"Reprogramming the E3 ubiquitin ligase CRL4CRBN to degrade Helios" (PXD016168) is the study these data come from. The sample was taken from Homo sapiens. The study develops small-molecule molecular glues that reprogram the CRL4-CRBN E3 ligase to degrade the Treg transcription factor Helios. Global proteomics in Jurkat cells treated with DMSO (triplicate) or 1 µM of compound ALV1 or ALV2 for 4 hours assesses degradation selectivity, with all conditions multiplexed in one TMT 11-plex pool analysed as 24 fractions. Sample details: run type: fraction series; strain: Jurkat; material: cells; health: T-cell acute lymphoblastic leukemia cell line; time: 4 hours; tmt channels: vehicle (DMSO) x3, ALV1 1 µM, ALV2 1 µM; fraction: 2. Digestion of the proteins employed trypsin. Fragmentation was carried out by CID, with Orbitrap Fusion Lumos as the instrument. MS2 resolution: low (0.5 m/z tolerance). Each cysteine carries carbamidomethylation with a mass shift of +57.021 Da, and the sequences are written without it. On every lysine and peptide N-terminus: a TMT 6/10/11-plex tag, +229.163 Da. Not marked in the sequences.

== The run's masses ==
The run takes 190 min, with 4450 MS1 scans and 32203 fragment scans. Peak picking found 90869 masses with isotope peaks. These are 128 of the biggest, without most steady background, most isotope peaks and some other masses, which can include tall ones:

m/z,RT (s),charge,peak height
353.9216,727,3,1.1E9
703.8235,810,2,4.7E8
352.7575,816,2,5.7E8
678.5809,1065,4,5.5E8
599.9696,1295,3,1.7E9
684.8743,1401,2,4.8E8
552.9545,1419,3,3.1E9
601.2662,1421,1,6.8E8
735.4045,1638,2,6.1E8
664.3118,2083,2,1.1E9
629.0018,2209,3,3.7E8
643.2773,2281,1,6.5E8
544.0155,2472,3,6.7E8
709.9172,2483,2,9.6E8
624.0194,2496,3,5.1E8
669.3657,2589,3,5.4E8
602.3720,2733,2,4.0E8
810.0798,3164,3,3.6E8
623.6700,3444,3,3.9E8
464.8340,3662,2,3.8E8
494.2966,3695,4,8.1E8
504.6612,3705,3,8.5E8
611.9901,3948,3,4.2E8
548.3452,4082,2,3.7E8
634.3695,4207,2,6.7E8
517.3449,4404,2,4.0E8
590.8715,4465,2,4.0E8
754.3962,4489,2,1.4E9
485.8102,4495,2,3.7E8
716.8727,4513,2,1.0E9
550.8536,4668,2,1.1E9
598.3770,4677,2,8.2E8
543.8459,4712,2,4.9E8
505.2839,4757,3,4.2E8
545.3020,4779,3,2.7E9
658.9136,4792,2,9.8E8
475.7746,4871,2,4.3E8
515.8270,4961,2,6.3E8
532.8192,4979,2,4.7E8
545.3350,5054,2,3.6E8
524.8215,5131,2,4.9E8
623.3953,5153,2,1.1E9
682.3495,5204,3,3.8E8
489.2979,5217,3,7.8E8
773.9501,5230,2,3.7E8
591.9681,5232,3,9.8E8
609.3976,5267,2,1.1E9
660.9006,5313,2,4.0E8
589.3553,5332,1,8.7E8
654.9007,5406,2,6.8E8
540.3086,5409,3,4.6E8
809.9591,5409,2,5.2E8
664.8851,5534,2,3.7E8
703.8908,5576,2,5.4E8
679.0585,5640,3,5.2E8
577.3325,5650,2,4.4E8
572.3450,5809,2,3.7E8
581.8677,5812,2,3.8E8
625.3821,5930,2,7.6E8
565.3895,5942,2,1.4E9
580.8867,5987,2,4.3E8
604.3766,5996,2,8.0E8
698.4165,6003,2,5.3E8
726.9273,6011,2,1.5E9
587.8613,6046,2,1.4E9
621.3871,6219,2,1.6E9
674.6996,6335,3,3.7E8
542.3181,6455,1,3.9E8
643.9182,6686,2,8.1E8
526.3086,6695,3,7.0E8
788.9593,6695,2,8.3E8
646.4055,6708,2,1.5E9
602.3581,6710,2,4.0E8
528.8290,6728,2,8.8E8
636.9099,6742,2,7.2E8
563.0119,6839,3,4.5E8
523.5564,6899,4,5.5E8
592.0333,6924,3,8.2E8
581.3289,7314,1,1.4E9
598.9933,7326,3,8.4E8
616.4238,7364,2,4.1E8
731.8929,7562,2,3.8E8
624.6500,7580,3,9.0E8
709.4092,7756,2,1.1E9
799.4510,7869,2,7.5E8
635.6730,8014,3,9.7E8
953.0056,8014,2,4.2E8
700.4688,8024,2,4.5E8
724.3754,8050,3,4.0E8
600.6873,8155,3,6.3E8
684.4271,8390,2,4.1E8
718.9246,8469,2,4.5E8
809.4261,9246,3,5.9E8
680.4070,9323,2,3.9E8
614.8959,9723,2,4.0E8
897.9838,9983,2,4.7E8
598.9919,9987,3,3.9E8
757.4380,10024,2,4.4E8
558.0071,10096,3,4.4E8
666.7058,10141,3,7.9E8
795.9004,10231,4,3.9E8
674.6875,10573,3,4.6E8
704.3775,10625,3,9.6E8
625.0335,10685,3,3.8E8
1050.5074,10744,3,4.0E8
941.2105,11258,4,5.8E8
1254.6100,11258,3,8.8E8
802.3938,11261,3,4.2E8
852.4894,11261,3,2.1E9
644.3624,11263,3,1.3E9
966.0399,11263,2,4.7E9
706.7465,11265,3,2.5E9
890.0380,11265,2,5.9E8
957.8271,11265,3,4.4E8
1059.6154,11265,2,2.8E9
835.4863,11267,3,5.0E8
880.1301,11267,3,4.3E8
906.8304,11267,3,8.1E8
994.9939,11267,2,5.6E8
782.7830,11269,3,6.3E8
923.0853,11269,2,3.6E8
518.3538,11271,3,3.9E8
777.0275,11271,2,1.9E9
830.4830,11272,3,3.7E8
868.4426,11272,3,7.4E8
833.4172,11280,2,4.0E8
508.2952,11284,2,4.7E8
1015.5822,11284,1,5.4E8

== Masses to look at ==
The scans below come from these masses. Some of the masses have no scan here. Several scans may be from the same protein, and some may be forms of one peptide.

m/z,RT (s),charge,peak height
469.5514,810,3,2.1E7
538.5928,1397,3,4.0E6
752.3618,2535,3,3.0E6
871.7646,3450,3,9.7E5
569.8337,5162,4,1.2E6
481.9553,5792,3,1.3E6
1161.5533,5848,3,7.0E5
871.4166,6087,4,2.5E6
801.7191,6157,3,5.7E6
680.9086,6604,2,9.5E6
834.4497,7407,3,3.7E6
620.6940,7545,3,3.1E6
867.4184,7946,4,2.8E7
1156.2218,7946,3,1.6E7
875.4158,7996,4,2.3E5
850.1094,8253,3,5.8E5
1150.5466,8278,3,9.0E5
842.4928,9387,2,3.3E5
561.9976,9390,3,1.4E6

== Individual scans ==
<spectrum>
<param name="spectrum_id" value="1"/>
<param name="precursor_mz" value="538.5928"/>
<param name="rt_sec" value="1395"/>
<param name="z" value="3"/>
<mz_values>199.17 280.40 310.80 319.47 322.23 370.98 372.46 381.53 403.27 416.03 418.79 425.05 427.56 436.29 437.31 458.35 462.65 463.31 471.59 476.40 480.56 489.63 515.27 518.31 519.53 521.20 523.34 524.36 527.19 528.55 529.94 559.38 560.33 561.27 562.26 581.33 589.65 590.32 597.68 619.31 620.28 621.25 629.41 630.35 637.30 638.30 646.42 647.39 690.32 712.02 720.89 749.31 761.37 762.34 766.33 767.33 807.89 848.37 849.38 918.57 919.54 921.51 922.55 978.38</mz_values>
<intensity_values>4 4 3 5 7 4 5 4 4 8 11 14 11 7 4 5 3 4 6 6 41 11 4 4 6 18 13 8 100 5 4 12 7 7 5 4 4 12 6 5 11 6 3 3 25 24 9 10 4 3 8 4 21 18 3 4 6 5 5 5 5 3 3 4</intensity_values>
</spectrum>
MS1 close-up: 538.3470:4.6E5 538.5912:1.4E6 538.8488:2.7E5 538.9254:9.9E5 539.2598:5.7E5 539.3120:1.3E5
Candidates, best first:
- DITSDSENSNFR (99%)
Protein: Tumor necrosis factor receptor superfamily member 6 (FAS, P25445)
Ions assigned: 322.23 is y2, 436.29 is y3, 523.34 is y4, 637.30 is y5, 766.33 is y6, 427.56 is y7(2+), 458.35 is b2, 559.38 is b3, 646.42 is b4, 761.37 is b5, 425.05 is b6(2+), 489.63 is b7(2+), 619.31 is y5-H2O, 620.28 is y5-NH3, 480.56 is b7-H2O(2+)

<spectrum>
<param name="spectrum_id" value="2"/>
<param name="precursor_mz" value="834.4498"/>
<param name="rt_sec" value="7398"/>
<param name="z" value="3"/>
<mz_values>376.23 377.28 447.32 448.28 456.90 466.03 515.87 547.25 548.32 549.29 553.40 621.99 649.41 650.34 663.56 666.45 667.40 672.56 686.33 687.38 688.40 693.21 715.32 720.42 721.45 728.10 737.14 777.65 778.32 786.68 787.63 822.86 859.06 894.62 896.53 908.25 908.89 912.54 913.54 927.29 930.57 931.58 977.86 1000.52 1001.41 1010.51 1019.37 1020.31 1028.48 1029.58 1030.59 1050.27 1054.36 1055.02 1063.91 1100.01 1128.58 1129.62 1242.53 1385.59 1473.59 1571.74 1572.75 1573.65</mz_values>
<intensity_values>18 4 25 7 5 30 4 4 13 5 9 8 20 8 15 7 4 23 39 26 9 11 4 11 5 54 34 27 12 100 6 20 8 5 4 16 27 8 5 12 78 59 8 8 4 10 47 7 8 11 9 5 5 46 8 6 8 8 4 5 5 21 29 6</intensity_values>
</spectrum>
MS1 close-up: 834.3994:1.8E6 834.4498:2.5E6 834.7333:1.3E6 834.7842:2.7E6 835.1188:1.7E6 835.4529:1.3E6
Candidates, best first:
- AMDPQDLQNTEVPIATTAK (99%)
Protein: Rab3 GTPase-activating protein non-catalytic subunit (RAB3GAP2, Q9H2M9)
Ions assigned: 376.23 is y1, 447.32 is y2, 548.32 is y3, 649.41 is y4, 720.42 is y5, 930.57 is y7, 466.03 is y7(2+), 1029.58 is y8, 547.25 is b3, 1000.52 is b7, 1128.58 is b8, 1242.53 is b9, 621.99 is b9(2+), 672.56 is b10(2+), 737.14 is b11(2+), 1571.74 is b12, 786.68 is b12(2+), 927.29 is b15(2+), 1028.48 is b17(2+), 912.54 is y7-H2O, 663.56 is b10-H2O(2+), 728.10 is b11-H2O(2+), 777.65 is b12-H2O(2+), 1055.02 is b18-H2O(2+), 377.28 is y1 isotope, 448.28 is y2 isotope, 549.29 is y3 isotope, 650.34 is y4 isotope, 721.45 is y5 isotope, 931.58 is y7 isotope, 1001.41 is b7 isotope, 1030.59 is y8 isotope

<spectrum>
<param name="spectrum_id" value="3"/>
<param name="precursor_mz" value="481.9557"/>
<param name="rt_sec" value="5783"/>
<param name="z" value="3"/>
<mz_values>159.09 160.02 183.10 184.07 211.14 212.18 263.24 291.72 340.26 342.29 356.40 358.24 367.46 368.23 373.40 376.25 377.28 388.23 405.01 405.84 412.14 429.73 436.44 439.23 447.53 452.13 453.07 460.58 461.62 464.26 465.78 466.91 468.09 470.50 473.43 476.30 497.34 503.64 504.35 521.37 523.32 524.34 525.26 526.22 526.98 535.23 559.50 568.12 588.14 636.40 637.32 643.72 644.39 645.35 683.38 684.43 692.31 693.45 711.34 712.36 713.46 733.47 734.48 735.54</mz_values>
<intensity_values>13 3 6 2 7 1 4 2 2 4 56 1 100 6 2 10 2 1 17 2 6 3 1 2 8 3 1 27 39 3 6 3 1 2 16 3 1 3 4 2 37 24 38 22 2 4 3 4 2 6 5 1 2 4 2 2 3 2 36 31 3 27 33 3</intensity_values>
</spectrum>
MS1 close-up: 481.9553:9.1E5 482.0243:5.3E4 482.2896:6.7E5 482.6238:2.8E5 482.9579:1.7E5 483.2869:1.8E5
Candidates, best first:
- SAHWPIFK (99%)
Protein: Eukaryotic translation initiation factor 3 subunit B (EIF3B, P55884)
Ions assigned: 376.25 is y1, 523.32 is y2, 636.40 is y3, 733.47 is y4, 367.46 is y4(2+), 460.58 is y5(2+), 525.26 is b3, 711.34 is b4, 356.40 is b4(2+), 405.01 is b5(2+), 461.62 is b6(2+), 159.09 is W immonium, 377.28 is y1 isotope

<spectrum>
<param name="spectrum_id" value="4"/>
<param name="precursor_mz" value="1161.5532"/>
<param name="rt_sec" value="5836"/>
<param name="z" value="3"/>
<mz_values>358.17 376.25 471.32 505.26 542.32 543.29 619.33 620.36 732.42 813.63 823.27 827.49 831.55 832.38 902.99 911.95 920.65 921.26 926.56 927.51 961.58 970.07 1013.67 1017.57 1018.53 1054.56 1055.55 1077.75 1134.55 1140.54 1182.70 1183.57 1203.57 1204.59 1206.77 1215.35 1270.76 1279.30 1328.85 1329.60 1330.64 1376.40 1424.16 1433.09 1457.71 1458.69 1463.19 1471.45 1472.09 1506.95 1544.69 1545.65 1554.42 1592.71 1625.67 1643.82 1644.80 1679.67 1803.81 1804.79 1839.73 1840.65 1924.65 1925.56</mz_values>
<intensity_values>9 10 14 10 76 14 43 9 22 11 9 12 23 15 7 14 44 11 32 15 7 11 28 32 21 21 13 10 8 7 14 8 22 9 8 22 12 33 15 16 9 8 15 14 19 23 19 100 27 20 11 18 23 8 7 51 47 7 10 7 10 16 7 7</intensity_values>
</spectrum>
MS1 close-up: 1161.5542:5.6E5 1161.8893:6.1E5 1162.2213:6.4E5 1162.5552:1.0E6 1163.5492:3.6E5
Candidates, best first:
- QLAPGMVQQM(ox)QSVCSDCNGEGEVINEK (99%)
Protein: DnaJ homolog subfamily A member 2 (DNAJA2, O60884)
Ions assigned: 376.25 is y1, 505.26 is y2, 619.33 is y3, 732.42 is y4, 831.55 is y5, 1017.57 is y7, 1203.57 is y9, 1592.71 is y12, 1679.67 is y13, 1839.73 is y14, 920.65 is y14(2+), 970.07 is y15(2+), 1013.67 is y16(2+), 1077.75 is y17(2+), 1215.35 is y19(2+), 1279.30 is y20(2+), 1328.85 is y21(2+), 1471.45 is y24(2+), 1506.95 is y25(2+), 358.17 is b1, 471.32 is b2, 542.32 is b3, 827.49 is b6, 926.56 is b7, 1054.56 is b8, 1182.70 is b9, 1329.60 is b10, 1457.71 is b11, 1544.69 is b12, 1643.82 is b13, 1803.81 is b14, 1140.54 is b18(2+), 1376.40 is b23(2+), 1433.09 is b24(2+), 1625.67 is b13-H2O, 813.63 is b13-H2O(2+), 1545.65 is b26-H2O(2+) or b26-NH3(2+), 1554.42 is b26(2+) or y26-H2O(2+), 543.29 is b3 isotope, 620.36 is y3 isotope, 832.38 is y5 isotope, 927.51 is b7 isotope, 1018.53 is y7 isotope, 1055.55 is b8 isotope, 1183.57 is b9 isotope, 1204.59 is y9 isotope, 1330.64 is b10 isotope, 1644.80 is b13 isotope, 1804.79 is b14 isotope

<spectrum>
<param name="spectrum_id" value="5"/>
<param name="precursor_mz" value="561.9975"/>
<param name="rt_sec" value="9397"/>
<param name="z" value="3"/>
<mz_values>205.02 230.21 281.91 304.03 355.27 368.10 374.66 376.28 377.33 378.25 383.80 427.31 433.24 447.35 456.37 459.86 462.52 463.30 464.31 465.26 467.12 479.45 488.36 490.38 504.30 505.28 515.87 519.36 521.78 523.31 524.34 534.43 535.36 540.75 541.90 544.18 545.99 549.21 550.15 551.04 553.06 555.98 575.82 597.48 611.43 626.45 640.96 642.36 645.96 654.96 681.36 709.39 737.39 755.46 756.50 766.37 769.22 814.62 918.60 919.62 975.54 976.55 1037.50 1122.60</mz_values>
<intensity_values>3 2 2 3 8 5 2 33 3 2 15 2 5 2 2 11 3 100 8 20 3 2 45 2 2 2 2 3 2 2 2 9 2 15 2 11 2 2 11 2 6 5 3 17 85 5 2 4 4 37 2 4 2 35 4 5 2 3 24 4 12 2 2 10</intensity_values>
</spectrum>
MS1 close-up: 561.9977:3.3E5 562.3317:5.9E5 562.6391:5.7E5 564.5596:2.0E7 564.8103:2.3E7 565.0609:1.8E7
Candidates, best first:
- ALDLLYGM(ox)VSK (99%)
Protein: AP-3 complex subunit delta-1 (AP3D1, O14617)
Ions assigned: 376.28 is y1, 463.30 is y2, 709.39 is y4, 355.27 is y4(2+), 766.37 is y5, 383.80 is y5(2+), 465.26 is y6(2+), 521.78 is y7(2+), 642.36 is b4, 755.46 is b5, 918.60 is b6, 459.86 is b6(2+), 975.54 is b7, 488.36 is b7(2+), 1122.60 is b8, 611.43 is b9(2+), 654.96 is b10(2+), 374.66 is y5-H2O(2+), 479.45 is b7-H2O(2+), 645.96 is b10-H2O(2+), 377.33 is y1 isotope, 464.31 is y2 isotope, 756.50 is b5 isotope, 919.62 is b6 isotope, 976.55 is b7 isotope

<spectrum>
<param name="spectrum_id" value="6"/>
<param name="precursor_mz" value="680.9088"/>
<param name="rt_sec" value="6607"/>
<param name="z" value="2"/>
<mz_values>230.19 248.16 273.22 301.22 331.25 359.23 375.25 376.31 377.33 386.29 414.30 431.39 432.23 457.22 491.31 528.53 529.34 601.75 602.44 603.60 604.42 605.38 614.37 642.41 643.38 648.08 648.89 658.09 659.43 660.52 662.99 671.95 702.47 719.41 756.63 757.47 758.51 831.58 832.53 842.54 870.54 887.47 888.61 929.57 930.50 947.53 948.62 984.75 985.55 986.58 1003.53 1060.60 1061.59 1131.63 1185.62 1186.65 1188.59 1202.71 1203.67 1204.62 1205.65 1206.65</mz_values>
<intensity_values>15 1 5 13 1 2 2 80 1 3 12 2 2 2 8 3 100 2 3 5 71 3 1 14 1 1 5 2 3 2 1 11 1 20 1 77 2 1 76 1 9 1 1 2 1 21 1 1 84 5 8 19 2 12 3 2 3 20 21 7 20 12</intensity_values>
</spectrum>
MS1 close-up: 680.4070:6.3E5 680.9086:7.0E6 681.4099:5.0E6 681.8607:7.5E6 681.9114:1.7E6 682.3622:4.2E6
Candidates, best first:
- ALDIDLDK (98%)
Protein: AP-3 complex subunit delta-1 (AP3D1, O14617)
Ions assigned: 376.31 is y1, 491.31 is y2, 604.42 is y3, 719.41 is y4, 832.53 is y5, 947.53 is y6, 1060.60 is y7, 301.22 is b1, 414.30 is b2, 529.34 is b3, 642.41 is b4, 757.47 is b5, 870.54 is b6, 985.55 is b7, 359.23 is y1-NH3, 273.22 is a1, 386.29 is a2, 671.95 is p-H2O(2+), 377.33 is y1 isotope, 605.38 is y3 isotope, 643.38 is b4 isotope, 758.51 is b5 isotope, 948.62 is y6 isotope, 986.58 is b7 isotope, 1061.59 is y7 isotope

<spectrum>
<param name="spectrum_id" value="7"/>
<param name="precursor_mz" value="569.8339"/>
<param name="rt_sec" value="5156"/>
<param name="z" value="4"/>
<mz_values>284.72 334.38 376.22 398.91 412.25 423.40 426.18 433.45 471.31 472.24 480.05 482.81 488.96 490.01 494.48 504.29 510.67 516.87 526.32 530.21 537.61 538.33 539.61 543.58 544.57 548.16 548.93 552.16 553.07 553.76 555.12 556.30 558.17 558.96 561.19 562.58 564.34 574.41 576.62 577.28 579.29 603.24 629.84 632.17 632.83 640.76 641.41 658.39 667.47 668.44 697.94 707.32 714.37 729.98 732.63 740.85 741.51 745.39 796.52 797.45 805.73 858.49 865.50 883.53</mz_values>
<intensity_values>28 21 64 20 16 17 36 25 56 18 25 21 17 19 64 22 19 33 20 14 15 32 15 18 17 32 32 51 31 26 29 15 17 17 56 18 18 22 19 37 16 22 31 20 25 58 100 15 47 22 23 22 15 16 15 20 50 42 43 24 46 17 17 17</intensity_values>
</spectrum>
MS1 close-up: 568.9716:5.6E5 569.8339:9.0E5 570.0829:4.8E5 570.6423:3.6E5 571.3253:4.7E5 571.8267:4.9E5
Candidates, best first:
- ALGPVESLQGHLRDPTK (99%)
Protein: Lethal(2) giant larvae protein homolog 1 (LLGL1, Q15334)
Ions assigned: 376.22 is y1, 574.41 is y3, 577.28 is y8(2+), 640.76 is y9(2+), 740.85 is y11(2+), 494.48 is y11(3+), 805.73 is y12(2+), 471.31 is b3, 667.47 is b5, 796.52 is b6, 883.53 is b7, 865.50 is b7-H2O, 472.24 is b3 isotope, 668.44 is b5 isotope, 797.45 is b6 isotope

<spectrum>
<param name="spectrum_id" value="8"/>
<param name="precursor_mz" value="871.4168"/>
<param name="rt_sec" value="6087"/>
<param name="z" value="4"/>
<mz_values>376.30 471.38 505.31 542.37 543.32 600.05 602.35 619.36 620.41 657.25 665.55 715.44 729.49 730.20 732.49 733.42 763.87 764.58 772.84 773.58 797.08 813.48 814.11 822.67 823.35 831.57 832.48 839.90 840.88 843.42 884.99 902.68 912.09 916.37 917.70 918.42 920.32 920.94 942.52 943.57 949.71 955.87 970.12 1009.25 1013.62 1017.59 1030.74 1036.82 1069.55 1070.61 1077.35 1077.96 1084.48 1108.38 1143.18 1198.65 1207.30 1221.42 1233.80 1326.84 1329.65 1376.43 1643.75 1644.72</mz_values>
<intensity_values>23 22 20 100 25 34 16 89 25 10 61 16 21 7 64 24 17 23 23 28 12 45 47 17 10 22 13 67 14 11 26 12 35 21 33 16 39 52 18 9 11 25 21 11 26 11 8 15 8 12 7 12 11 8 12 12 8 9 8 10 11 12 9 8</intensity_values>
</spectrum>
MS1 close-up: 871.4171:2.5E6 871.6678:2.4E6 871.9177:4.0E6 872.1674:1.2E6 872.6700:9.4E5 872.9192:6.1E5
The same neutral mass as scan 4, in a different charge state, but 4 min later. A modification may sit on another residue here, which would move the fragments between the two sites. Shared peaks include that scan's y3, y4, y5, y7, y14(2+), y15(2+), y16(2+) and y17(2+).
Candidates, best first:
- QLAPGM(ox)VQQMQSVCSDCNGEGEVINEK (98%)
Protein: DnaJ homolog subfamily A member 2 (DNAJA2, O60884)
Ions assigned: 376.30 is y1, 505.31 is y2, 619.36 is y3, 732.49 is y4, 831.57 is y5, 1017.59 is y7, 797.08 is y12(2+), 839.90 is y13(2+), 920.32 is y14(2+), 970.12 is y15(2+), 1013.62 is y16(2+), 1077.96 is y17(2+), 1143.18 is y18(2+), 1207.30 is y19(2+), 471.38 is b2, 542.37 is b3, 843.42 is b6, 942.52 is b7, 1070.61 is b8, 1198.65 is b9, 600.05 is b9(2+), 1329.65 is b10, 665.55 is b10(2+), 1643.75 is b13, 822.67 is b13(2+), 902.68 is b14(2+), 1233.80 is b20(2+), 1326.84 is b22(2+), 1376.43 is b23(2+), 715.44 is y4-NH3, 602.35 is y3-NH3 or y9(2+), 813.48 is b13-H2O(2+) or y5-H2O, 543.32 is b3 isotope, 620.41 is y3 isotope, 733.42 is y4 isotope, 832.48 is y5 isotope, 1644.72 is b13 isotope

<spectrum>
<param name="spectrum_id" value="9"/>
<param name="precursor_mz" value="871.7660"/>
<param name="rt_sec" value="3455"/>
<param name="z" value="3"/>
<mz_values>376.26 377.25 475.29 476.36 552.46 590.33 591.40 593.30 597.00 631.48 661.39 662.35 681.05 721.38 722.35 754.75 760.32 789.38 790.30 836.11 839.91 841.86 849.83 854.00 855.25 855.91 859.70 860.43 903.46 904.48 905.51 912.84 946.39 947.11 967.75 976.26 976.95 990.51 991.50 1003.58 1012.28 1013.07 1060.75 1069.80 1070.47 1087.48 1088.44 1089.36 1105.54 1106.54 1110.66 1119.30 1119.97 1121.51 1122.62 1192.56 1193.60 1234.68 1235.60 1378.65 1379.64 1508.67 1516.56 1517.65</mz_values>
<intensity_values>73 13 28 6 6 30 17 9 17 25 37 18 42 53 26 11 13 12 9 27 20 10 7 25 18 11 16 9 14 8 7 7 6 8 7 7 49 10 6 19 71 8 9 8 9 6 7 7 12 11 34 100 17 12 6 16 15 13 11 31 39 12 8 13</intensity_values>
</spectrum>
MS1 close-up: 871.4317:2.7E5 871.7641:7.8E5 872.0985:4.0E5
Candidates, best first:
- SFEQPSSEASVEDSNQADVK at M+1 (98%)
Protein: DmX-like protein 1 (DMXL1, Q9Y485)
Ions assigned: 376.26 is y1, 475.29 is y2, 590.33 is y3, 661.39 is y4, 789.38 is y5, 903.46 is y6, 990.51 is y7, 1105.54 is y8, 1234.68 is y9, 946.39 is y16(2+), 593.30 is b3, 721.38 is b4, 1121.51 is b8, 1192.56 is b9, 597.00 is b9(2+), 1378.65 is b11, 754.75 is b12(2+), 855.25 is b14(2+), 1012.28 is b17(2+), 1069.80 is b18(2+), 1119.30 is b19(2+), 1087.48 is y8-H2O, 1088.44 is y8-NH3, 631.48 is b10-H2O(2+), 681.05 is b11-H2O(2+), 377.25 is y1 isotope, 476.36 is y2 isotope, 662.35 is y4 isotope, 722.35 is b4 isotope, 904.48 is y6 isotope, 991.50 is y7 isotope, 1122.62 is b8 isotope, 1235.60 is y9 isotope

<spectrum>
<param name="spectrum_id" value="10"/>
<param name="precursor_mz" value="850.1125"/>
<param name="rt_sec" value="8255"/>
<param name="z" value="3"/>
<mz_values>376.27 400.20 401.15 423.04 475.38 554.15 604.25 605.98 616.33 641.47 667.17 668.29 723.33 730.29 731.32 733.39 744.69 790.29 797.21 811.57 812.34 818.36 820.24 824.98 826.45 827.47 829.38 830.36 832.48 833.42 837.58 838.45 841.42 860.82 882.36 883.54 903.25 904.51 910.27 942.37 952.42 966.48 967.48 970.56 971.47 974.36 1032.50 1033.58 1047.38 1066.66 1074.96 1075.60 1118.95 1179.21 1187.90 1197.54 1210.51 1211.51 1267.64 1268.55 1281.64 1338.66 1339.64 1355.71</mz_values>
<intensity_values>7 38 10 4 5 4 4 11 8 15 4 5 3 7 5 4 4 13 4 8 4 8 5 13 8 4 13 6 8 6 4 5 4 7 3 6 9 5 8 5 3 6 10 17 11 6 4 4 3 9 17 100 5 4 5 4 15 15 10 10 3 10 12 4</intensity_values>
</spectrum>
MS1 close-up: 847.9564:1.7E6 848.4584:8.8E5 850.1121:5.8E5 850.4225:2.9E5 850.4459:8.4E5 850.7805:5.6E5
Candidates, best first:
- LLCPLGSPAEAPFHVQSDPQR (99%)
Protein: Guanine nucleotide exchange factor subunit RIC1 (RIC1, Q4ADV7)
Ions assigned: 400.20 is y3, 730.29 is y6, 829.38 is y7, 966.48 is y8, 1210.51 is y10, 605.98 is y10(2+), 1281.64 is y11, 641.47 is y11(2+), 790.29 is y14(2+), 967.48 is y18(2+), 616.33 is b3, 826.45 is b5, 883.54 is b6, 970.56 is b7, 1267.64 is b10, 1338.66 is b11, 910.27 is b15(2+), 1074.96 is b18(2+), 952.42 is b7-H2O, 401.15 is y3 isotope, 827.47 is b5 isotope, 830.36 is y7 isotope, 971.47 is b7 isotope, 1268.55 is b10 isotope

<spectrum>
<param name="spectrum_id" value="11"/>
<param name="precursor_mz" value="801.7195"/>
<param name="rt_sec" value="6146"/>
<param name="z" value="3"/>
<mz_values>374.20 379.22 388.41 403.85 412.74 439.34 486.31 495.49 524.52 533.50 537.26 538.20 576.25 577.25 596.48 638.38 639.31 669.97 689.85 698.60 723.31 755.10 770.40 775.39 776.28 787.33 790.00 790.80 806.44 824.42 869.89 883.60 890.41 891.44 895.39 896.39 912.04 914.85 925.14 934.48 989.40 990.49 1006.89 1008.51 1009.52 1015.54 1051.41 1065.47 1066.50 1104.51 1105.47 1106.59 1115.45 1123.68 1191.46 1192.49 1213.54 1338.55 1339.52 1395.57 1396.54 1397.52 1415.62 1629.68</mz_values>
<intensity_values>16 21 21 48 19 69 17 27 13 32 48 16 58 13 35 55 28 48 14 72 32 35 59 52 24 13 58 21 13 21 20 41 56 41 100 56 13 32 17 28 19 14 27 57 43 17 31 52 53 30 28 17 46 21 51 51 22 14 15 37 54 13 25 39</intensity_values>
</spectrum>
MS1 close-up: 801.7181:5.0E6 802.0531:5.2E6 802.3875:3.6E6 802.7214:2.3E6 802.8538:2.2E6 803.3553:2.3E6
Candidates, best first:
- SGSDFTALGFSDVDHTYAQR (99%)
Protein: Muskelin (MKLN1, Q9UL63)
Ions assigned: 537.26 is y4, 638.38 is y5, 775.39 is y6, 388.41 is y6(2+), 890.41 is y7, 989.40 is y8, 495.49 is y8(2+), 1104.51 is y9, 1191.46 is y10, 596.48 is y10(2+), 1338.55 is y11, 669.97 is y11(2+), 1395.57 is y12, 698.60 is y12(2+), 755.10 is y13(2+), 914.85 is y16(2+), 576.25 is b4, 723.31 is b5, 824.42 is b6, 412.74 is b6(2+), 895.39 is b7, 1008.51 is b8, 1065.47 is b9, 883.60 is b15(2+), 1051.41 is b18(2+), 1115.45 is b19(2+), 925.14 is b16-H2O(2+), 374.20 is y3 or b2, 1015.54 is y18(2+) or b17(2+), 538.20 is y4 isotope, 577.25 is b4 isotope, 639.31 is y5 isotope, 776.28 is y6 isotope, 891.44 is y7 isotope, 896.39 is b7 isotope, 1009.52 is b8 isotope, 1339.52 is y11 isotope

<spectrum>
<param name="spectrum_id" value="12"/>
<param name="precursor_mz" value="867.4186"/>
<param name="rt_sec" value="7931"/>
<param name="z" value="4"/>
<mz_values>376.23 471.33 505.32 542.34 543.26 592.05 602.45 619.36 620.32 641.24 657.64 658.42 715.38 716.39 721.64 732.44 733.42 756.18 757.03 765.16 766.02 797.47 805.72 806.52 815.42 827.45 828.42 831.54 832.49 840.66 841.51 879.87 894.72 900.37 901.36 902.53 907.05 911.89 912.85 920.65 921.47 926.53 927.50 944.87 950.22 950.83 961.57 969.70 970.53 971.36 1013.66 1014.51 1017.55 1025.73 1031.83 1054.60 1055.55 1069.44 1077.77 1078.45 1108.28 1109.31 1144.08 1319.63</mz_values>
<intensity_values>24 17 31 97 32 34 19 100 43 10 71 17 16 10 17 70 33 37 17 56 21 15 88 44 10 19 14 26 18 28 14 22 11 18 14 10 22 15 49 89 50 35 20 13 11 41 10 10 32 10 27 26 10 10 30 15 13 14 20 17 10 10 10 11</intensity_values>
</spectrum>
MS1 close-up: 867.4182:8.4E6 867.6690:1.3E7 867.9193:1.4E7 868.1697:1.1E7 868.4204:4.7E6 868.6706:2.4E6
Compared with scan 4, the neutral mass is about 15.99 Da lighter. Recurring here: scan 4's y2, y3, y4, y5, y7, y14(2+), y16(2+) and y17(2+).
Candidates, best first:
- QLAPGMVQQMQSVCSDCNGEGEVINEK (99%)
Protein: DnaJ homolog subfamily A member 2 (DNAJA2, O60884)
Ions assigned: 376.23 is y1, 505.32 is y2, 619.36 is y3, 732.44 is y4, 831.54 is y5, 1017.55 is y7, 840.66 is y13(2+), 920.65 is y14(2+), 1013.66 is y16(2+), 1077.77 is y17(2+), 471.33 is b2, 542.34 is b3, 827.45 is b6, 926.53 is b7, 1054.60 is b8, 894.72 is b14(2+), 715.38 is y4-NH3, 805.72 is b13-H2O(2+), 543.26 is b3 isotope, 620.32 is y3 isotope, 733.42 is y4 isotope, 832.49 is y5 isotope, 927.50 is b7 isotope

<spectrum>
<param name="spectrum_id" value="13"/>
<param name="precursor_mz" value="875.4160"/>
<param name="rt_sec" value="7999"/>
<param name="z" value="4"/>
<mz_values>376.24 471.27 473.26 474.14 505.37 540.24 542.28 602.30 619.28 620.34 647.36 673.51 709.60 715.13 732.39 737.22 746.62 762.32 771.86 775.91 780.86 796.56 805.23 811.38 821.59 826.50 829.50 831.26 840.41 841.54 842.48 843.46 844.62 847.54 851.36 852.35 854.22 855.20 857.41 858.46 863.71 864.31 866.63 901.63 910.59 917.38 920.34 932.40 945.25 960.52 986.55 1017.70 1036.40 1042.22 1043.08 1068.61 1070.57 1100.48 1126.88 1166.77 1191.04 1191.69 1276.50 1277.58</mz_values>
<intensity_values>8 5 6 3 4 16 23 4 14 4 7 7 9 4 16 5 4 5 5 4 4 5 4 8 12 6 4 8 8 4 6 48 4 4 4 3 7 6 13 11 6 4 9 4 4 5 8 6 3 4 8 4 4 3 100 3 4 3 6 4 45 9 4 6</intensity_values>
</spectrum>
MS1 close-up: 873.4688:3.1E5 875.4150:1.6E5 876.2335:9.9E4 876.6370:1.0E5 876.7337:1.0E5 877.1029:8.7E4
Relative to scan 8, this peptide measures about 16.00 Da heavier. Shared peaks include that scan's b3, b6, b8, y1, y2, y3, y4 and y14(2+).
Candidates, best first:
- QLAPGM(ox)VQQM(ox)QSVCSDCNGEGEVINEK (98%)
Protein: DnaJ homolog subfamily A member 2 (DNAJA2, O60884)
Ions assigned: 376.24 is y1, 505.37 is y2, 619.28 is y3, 732.39 is y4, 960.52 is y6, 840.41 is y13(2+), 920.34 is y14(2+), 471.27 is b2, 542.28 is b3, 843.46 is b6, 1070.57 is b8, 821.59 is b13-H2O(2+), 620.34 is y3 isotope, 844.62 is b6 isotope

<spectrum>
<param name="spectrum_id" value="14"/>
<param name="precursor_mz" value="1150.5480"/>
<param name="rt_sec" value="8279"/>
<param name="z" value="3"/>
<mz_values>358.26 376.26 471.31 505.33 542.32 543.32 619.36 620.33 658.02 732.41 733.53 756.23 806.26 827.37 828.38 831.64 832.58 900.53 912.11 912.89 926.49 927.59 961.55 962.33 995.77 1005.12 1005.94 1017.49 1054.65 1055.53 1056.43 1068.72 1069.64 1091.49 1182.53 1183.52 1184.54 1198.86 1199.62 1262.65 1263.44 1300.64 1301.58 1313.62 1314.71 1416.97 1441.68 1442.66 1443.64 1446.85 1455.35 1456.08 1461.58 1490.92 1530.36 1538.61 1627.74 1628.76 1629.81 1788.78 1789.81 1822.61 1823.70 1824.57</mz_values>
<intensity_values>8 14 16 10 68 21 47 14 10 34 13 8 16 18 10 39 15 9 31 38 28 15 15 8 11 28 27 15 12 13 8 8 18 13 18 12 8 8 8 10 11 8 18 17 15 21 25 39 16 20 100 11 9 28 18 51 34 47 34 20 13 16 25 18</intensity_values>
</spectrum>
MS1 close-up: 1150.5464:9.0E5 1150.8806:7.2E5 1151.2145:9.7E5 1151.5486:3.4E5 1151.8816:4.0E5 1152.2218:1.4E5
Relative to scan 12, this peptide measures about 17.02 Da lighter. The peaks in common include that scan's b6, b7, b8, y1, y2, y3, y4 and y7. Shifted by that mass, divided by the ion's charge: that scan's y14(2+) to 912.11, y16(2+) to 1005.12.
Candidates, best first:
- QLAPGMVQQMQSVCSDCN(-nh3)GEGEVINEK (70%)
Protein: DnaJ homolog subfamily A member 2 (DNAJA2, O60884), if the peptide is right
Ions assigned: 376.26 is y1, 505.33 is y2, 619.36 is y3, 732.41 is y4, 1017.49 is y7, 1300.64 is y10, 1822.61 is y14, 912.11 is y14(2+), 961.55 is y15(2+), 1005.12 is y16(2+), 1198.86 is y19(2+), 1262.65 is y20(2+), 471.31 is b2, 542.32 is b3, 827.37 is b6, 926.49 is b7, 1054.65 is b8, 1182.53 is b9, 1313.62 is b10, 1441.68 is b11, 1627.74 is b13, 1442.66 is y11-H2O, 358.26 is b1 or y1-H2O, 831.64 is y5 or y13(2+), 995.77 is b16(2+) or y16-H2O(2+), 543.32 is b3 isotope, 620.33 is y3 isotope, 733.53 is y4 isotope, 828.38 is b6 isotope, 927.59 is b7 isotope, 1183.52 is b9 isotope, 1314.71 is b10 isotope

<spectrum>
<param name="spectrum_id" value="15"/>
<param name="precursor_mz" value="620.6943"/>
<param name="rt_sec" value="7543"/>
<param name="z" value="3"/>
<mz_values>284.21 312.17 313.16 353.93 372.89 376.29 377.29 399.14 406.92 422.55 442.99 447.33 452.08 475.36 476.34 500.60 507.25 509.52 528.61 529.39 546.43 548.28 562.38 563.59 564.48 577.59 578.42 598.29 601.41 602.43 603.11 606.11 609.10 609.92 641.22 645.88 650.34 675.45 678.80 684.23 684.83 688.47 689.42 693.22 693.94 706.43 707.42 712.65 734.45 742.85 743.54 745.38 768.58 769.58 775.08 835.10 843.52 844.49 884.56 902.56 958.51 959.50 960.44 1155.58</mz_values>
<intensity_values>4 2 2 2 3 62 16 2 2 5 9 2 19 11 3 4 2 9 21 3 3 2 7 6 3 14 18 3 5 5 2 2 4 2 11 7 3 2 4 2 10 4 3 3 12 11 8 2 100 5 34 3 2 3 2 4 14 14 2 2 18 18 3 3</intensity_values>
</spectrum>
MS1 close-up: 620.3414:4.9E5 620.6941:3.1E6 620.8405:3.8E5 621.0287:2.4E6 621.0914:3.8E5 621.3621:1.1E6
Candidates, best first:
- QICLVDPVSGSVK (99%)
Protein: Rab3 GTPase-activating protein non-catalytic subunit (RAB3GAP2, Q9H2M9)
Ions assigned: 376.29 is y1, 475.36 is y2, 562.38 is y3, 706.43 is y5, 902.56 is y7, 452.08 is y7(2+), 509.52 is y8(2+), 843.52 is b5, 958.51 is b6, 528.61 is b7(2+), 577.59 is b8(2+), 601.41 is y4-H2O, 602.43 is y4-NH3, 688.47 is y5-H2O, 442.99 is y7-H2O(2+), 684.83 is b11-H2O(2+) or b11-NH3(2+), 377.29 is y1 isotope, 476.34 is y2 isotope

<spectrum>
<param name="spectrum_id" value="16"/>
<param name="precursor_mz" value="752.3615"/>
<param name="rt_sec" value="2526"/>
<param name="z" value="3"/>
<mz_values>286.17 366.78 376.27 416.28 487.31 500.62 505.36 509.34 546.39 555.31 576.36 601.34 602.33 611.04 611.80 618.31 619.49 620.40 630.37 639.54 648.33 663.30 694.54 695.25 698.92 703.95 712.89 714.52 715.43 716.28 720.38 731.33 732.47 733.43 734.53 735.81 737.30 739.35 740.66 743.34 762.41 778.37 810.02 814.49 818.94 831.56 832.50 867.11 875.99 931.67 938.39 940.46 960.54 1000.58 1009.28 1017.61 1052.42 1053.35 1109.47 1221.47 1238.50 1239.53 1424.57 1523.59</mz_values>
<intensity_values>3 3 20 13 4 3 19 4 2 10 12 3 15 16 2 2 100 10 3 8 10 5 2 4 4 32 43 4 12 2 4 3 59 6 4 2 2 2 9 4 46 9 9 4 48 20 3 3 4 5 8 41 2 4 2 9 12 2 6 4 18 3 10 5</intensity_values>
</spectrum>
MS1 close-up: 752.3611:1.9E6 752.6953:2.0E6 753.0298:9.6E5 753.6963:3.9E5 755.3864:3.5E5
Relative to scan 12, the neutral mass is about 1211.58 Da lighter. Recurring here: scan 12's y1, y2, y3, y4, y5 and y7.
Candidates, best first:
- SVCSDCNGEGEVINEK (99%)
Protein: DnaJ homolog subfamily A member 2 (DNAJA2, O60884)
Ions assigned: 376.27 is y1, 505.36 is y2, 619.49 is y3, 732.47 is y4, 366.78 is y4(2+), 831.56 is y5, 960.54 is y6, 1017.61 is y7, 509.34 is y7(2+), 739.35 is y11(2+), 416.28 is b2, 576.36 is b3, 663.30 is b4, 778.37 is b5, 938.39 is b6, 1052.42 is b7, 1109.47 is b8, 555.31 is b8(2+), 1238.50 is b9, 648.33 is b10(2+), 1424.57 is b11, 712.89 is b11(2+), 1523.59 is b12, 762.41 is b12(2+), 818.94 is b13(2+), 875.99 is b14(2+), 940.46 is b15(2+), 487.31 is y2-H2O, 601.34 is y3-H2O, 714.52 is y4-H2O, 715.43 is y4-NH3, 814.49 is y5-NH3, 1000.58 is y7-NH3, 1221.47 is b9-NH3, 611.04 is b9-H2O(2+), 703.95 is b11-H2O(2+), 810.02 is b13-H2O(2+), 602.33 is y9(2+) or y3-NH3, 620.40 is y3 isotope, 716.28 is y4-NH3 isotope, 733.43 is y4 isotope, 832.50 is y5 isotope, 1053.35 is b7 isotope, 1239.53 is b9 isotope

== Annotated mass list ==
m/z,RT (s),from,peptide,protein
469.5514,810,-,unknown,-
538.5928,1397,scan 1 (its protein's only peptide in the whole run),DITSDSENSNFR,FAS (rests on one peptide)
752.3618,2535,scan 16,SVCSDCNGEGEVINEK,DNAJA2
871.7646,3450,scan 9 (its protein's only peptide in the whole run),SFEQPSSEASVEDSNQADVK at M+1,DMXL1 (rests on one peptide)
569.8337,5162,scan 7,ALGPVESLQGHLRDPTK,LLGL1
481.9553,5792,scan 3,SAHWPIFK,EIF3B
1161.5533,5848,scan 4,QLAPGMVQQM(ox)QSVCSDCNGEGEVINEK,DNAJA2
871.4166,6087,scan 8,QLAPGM(ox)VQQMQSVCSDCNGEGEVINEK,DNAJA2
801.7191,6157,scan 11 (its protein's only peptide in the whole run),SGSDFTALGFSDVDHTYAQR,MKLN1 (rests on one peptide)
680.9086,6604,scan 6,ALDIDLDK,AP3D1
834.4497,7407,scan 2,AMDPQDLQNTEVPIATTAK,RAB3GAP2
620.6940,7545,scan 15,QICLVDPVSGSVK,RAB3GAP2
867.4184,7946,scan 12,QLAPGMVQQMQSVCSDCNGEGEVINEK,DNAJA2
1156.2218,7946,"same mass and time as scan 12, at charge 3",QLAPGMVQQMQSVCSDCNGEGEVINEK,DNAJA2
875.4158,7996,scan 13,QLAPGM(ox)VQQM(ox)QSVCSDCNGEGEVINEK,DNAJA2
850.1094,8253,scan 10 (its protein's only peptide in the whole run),LLCPLGSPAEAPFHVQSDPQR,RIC1 (rests on one peptide)
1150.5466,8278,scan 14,QLAPGMVQQMQSVCSDCN(-nh3)GEGEVINEK (uncertain),"DNAJA2, if the peptide is right"
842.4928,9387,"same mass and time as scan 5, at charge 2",ALDLLYGM(ox)VSK,AP3D1
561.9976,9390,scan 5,ALDLLYGM(ox)VSK,AP3D1

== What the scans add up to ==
- Scans 2 and 15: 2 peptides of Rab3 GTPase-activating protein non-catalytic subunit (RAB3GAP2, Q9H2M9). These scans cover residues 521-533 and 1341-1359 of its 1393 residues.
- Scans 4, 8, 12, 13 and 16: 2 peptides of DnaJ homolog subfamily A member 2 (DNAJA2, O60884). These scans cover residues 173-199 of its 412 residues. Scan 14 may belong here too.
- Scans 5 and 6: 2 peptides of AP-3 complex subunit delta-1 (AP3D1, O14617). These scans cover residues 360-370 and 801-808 of its 1153 residues.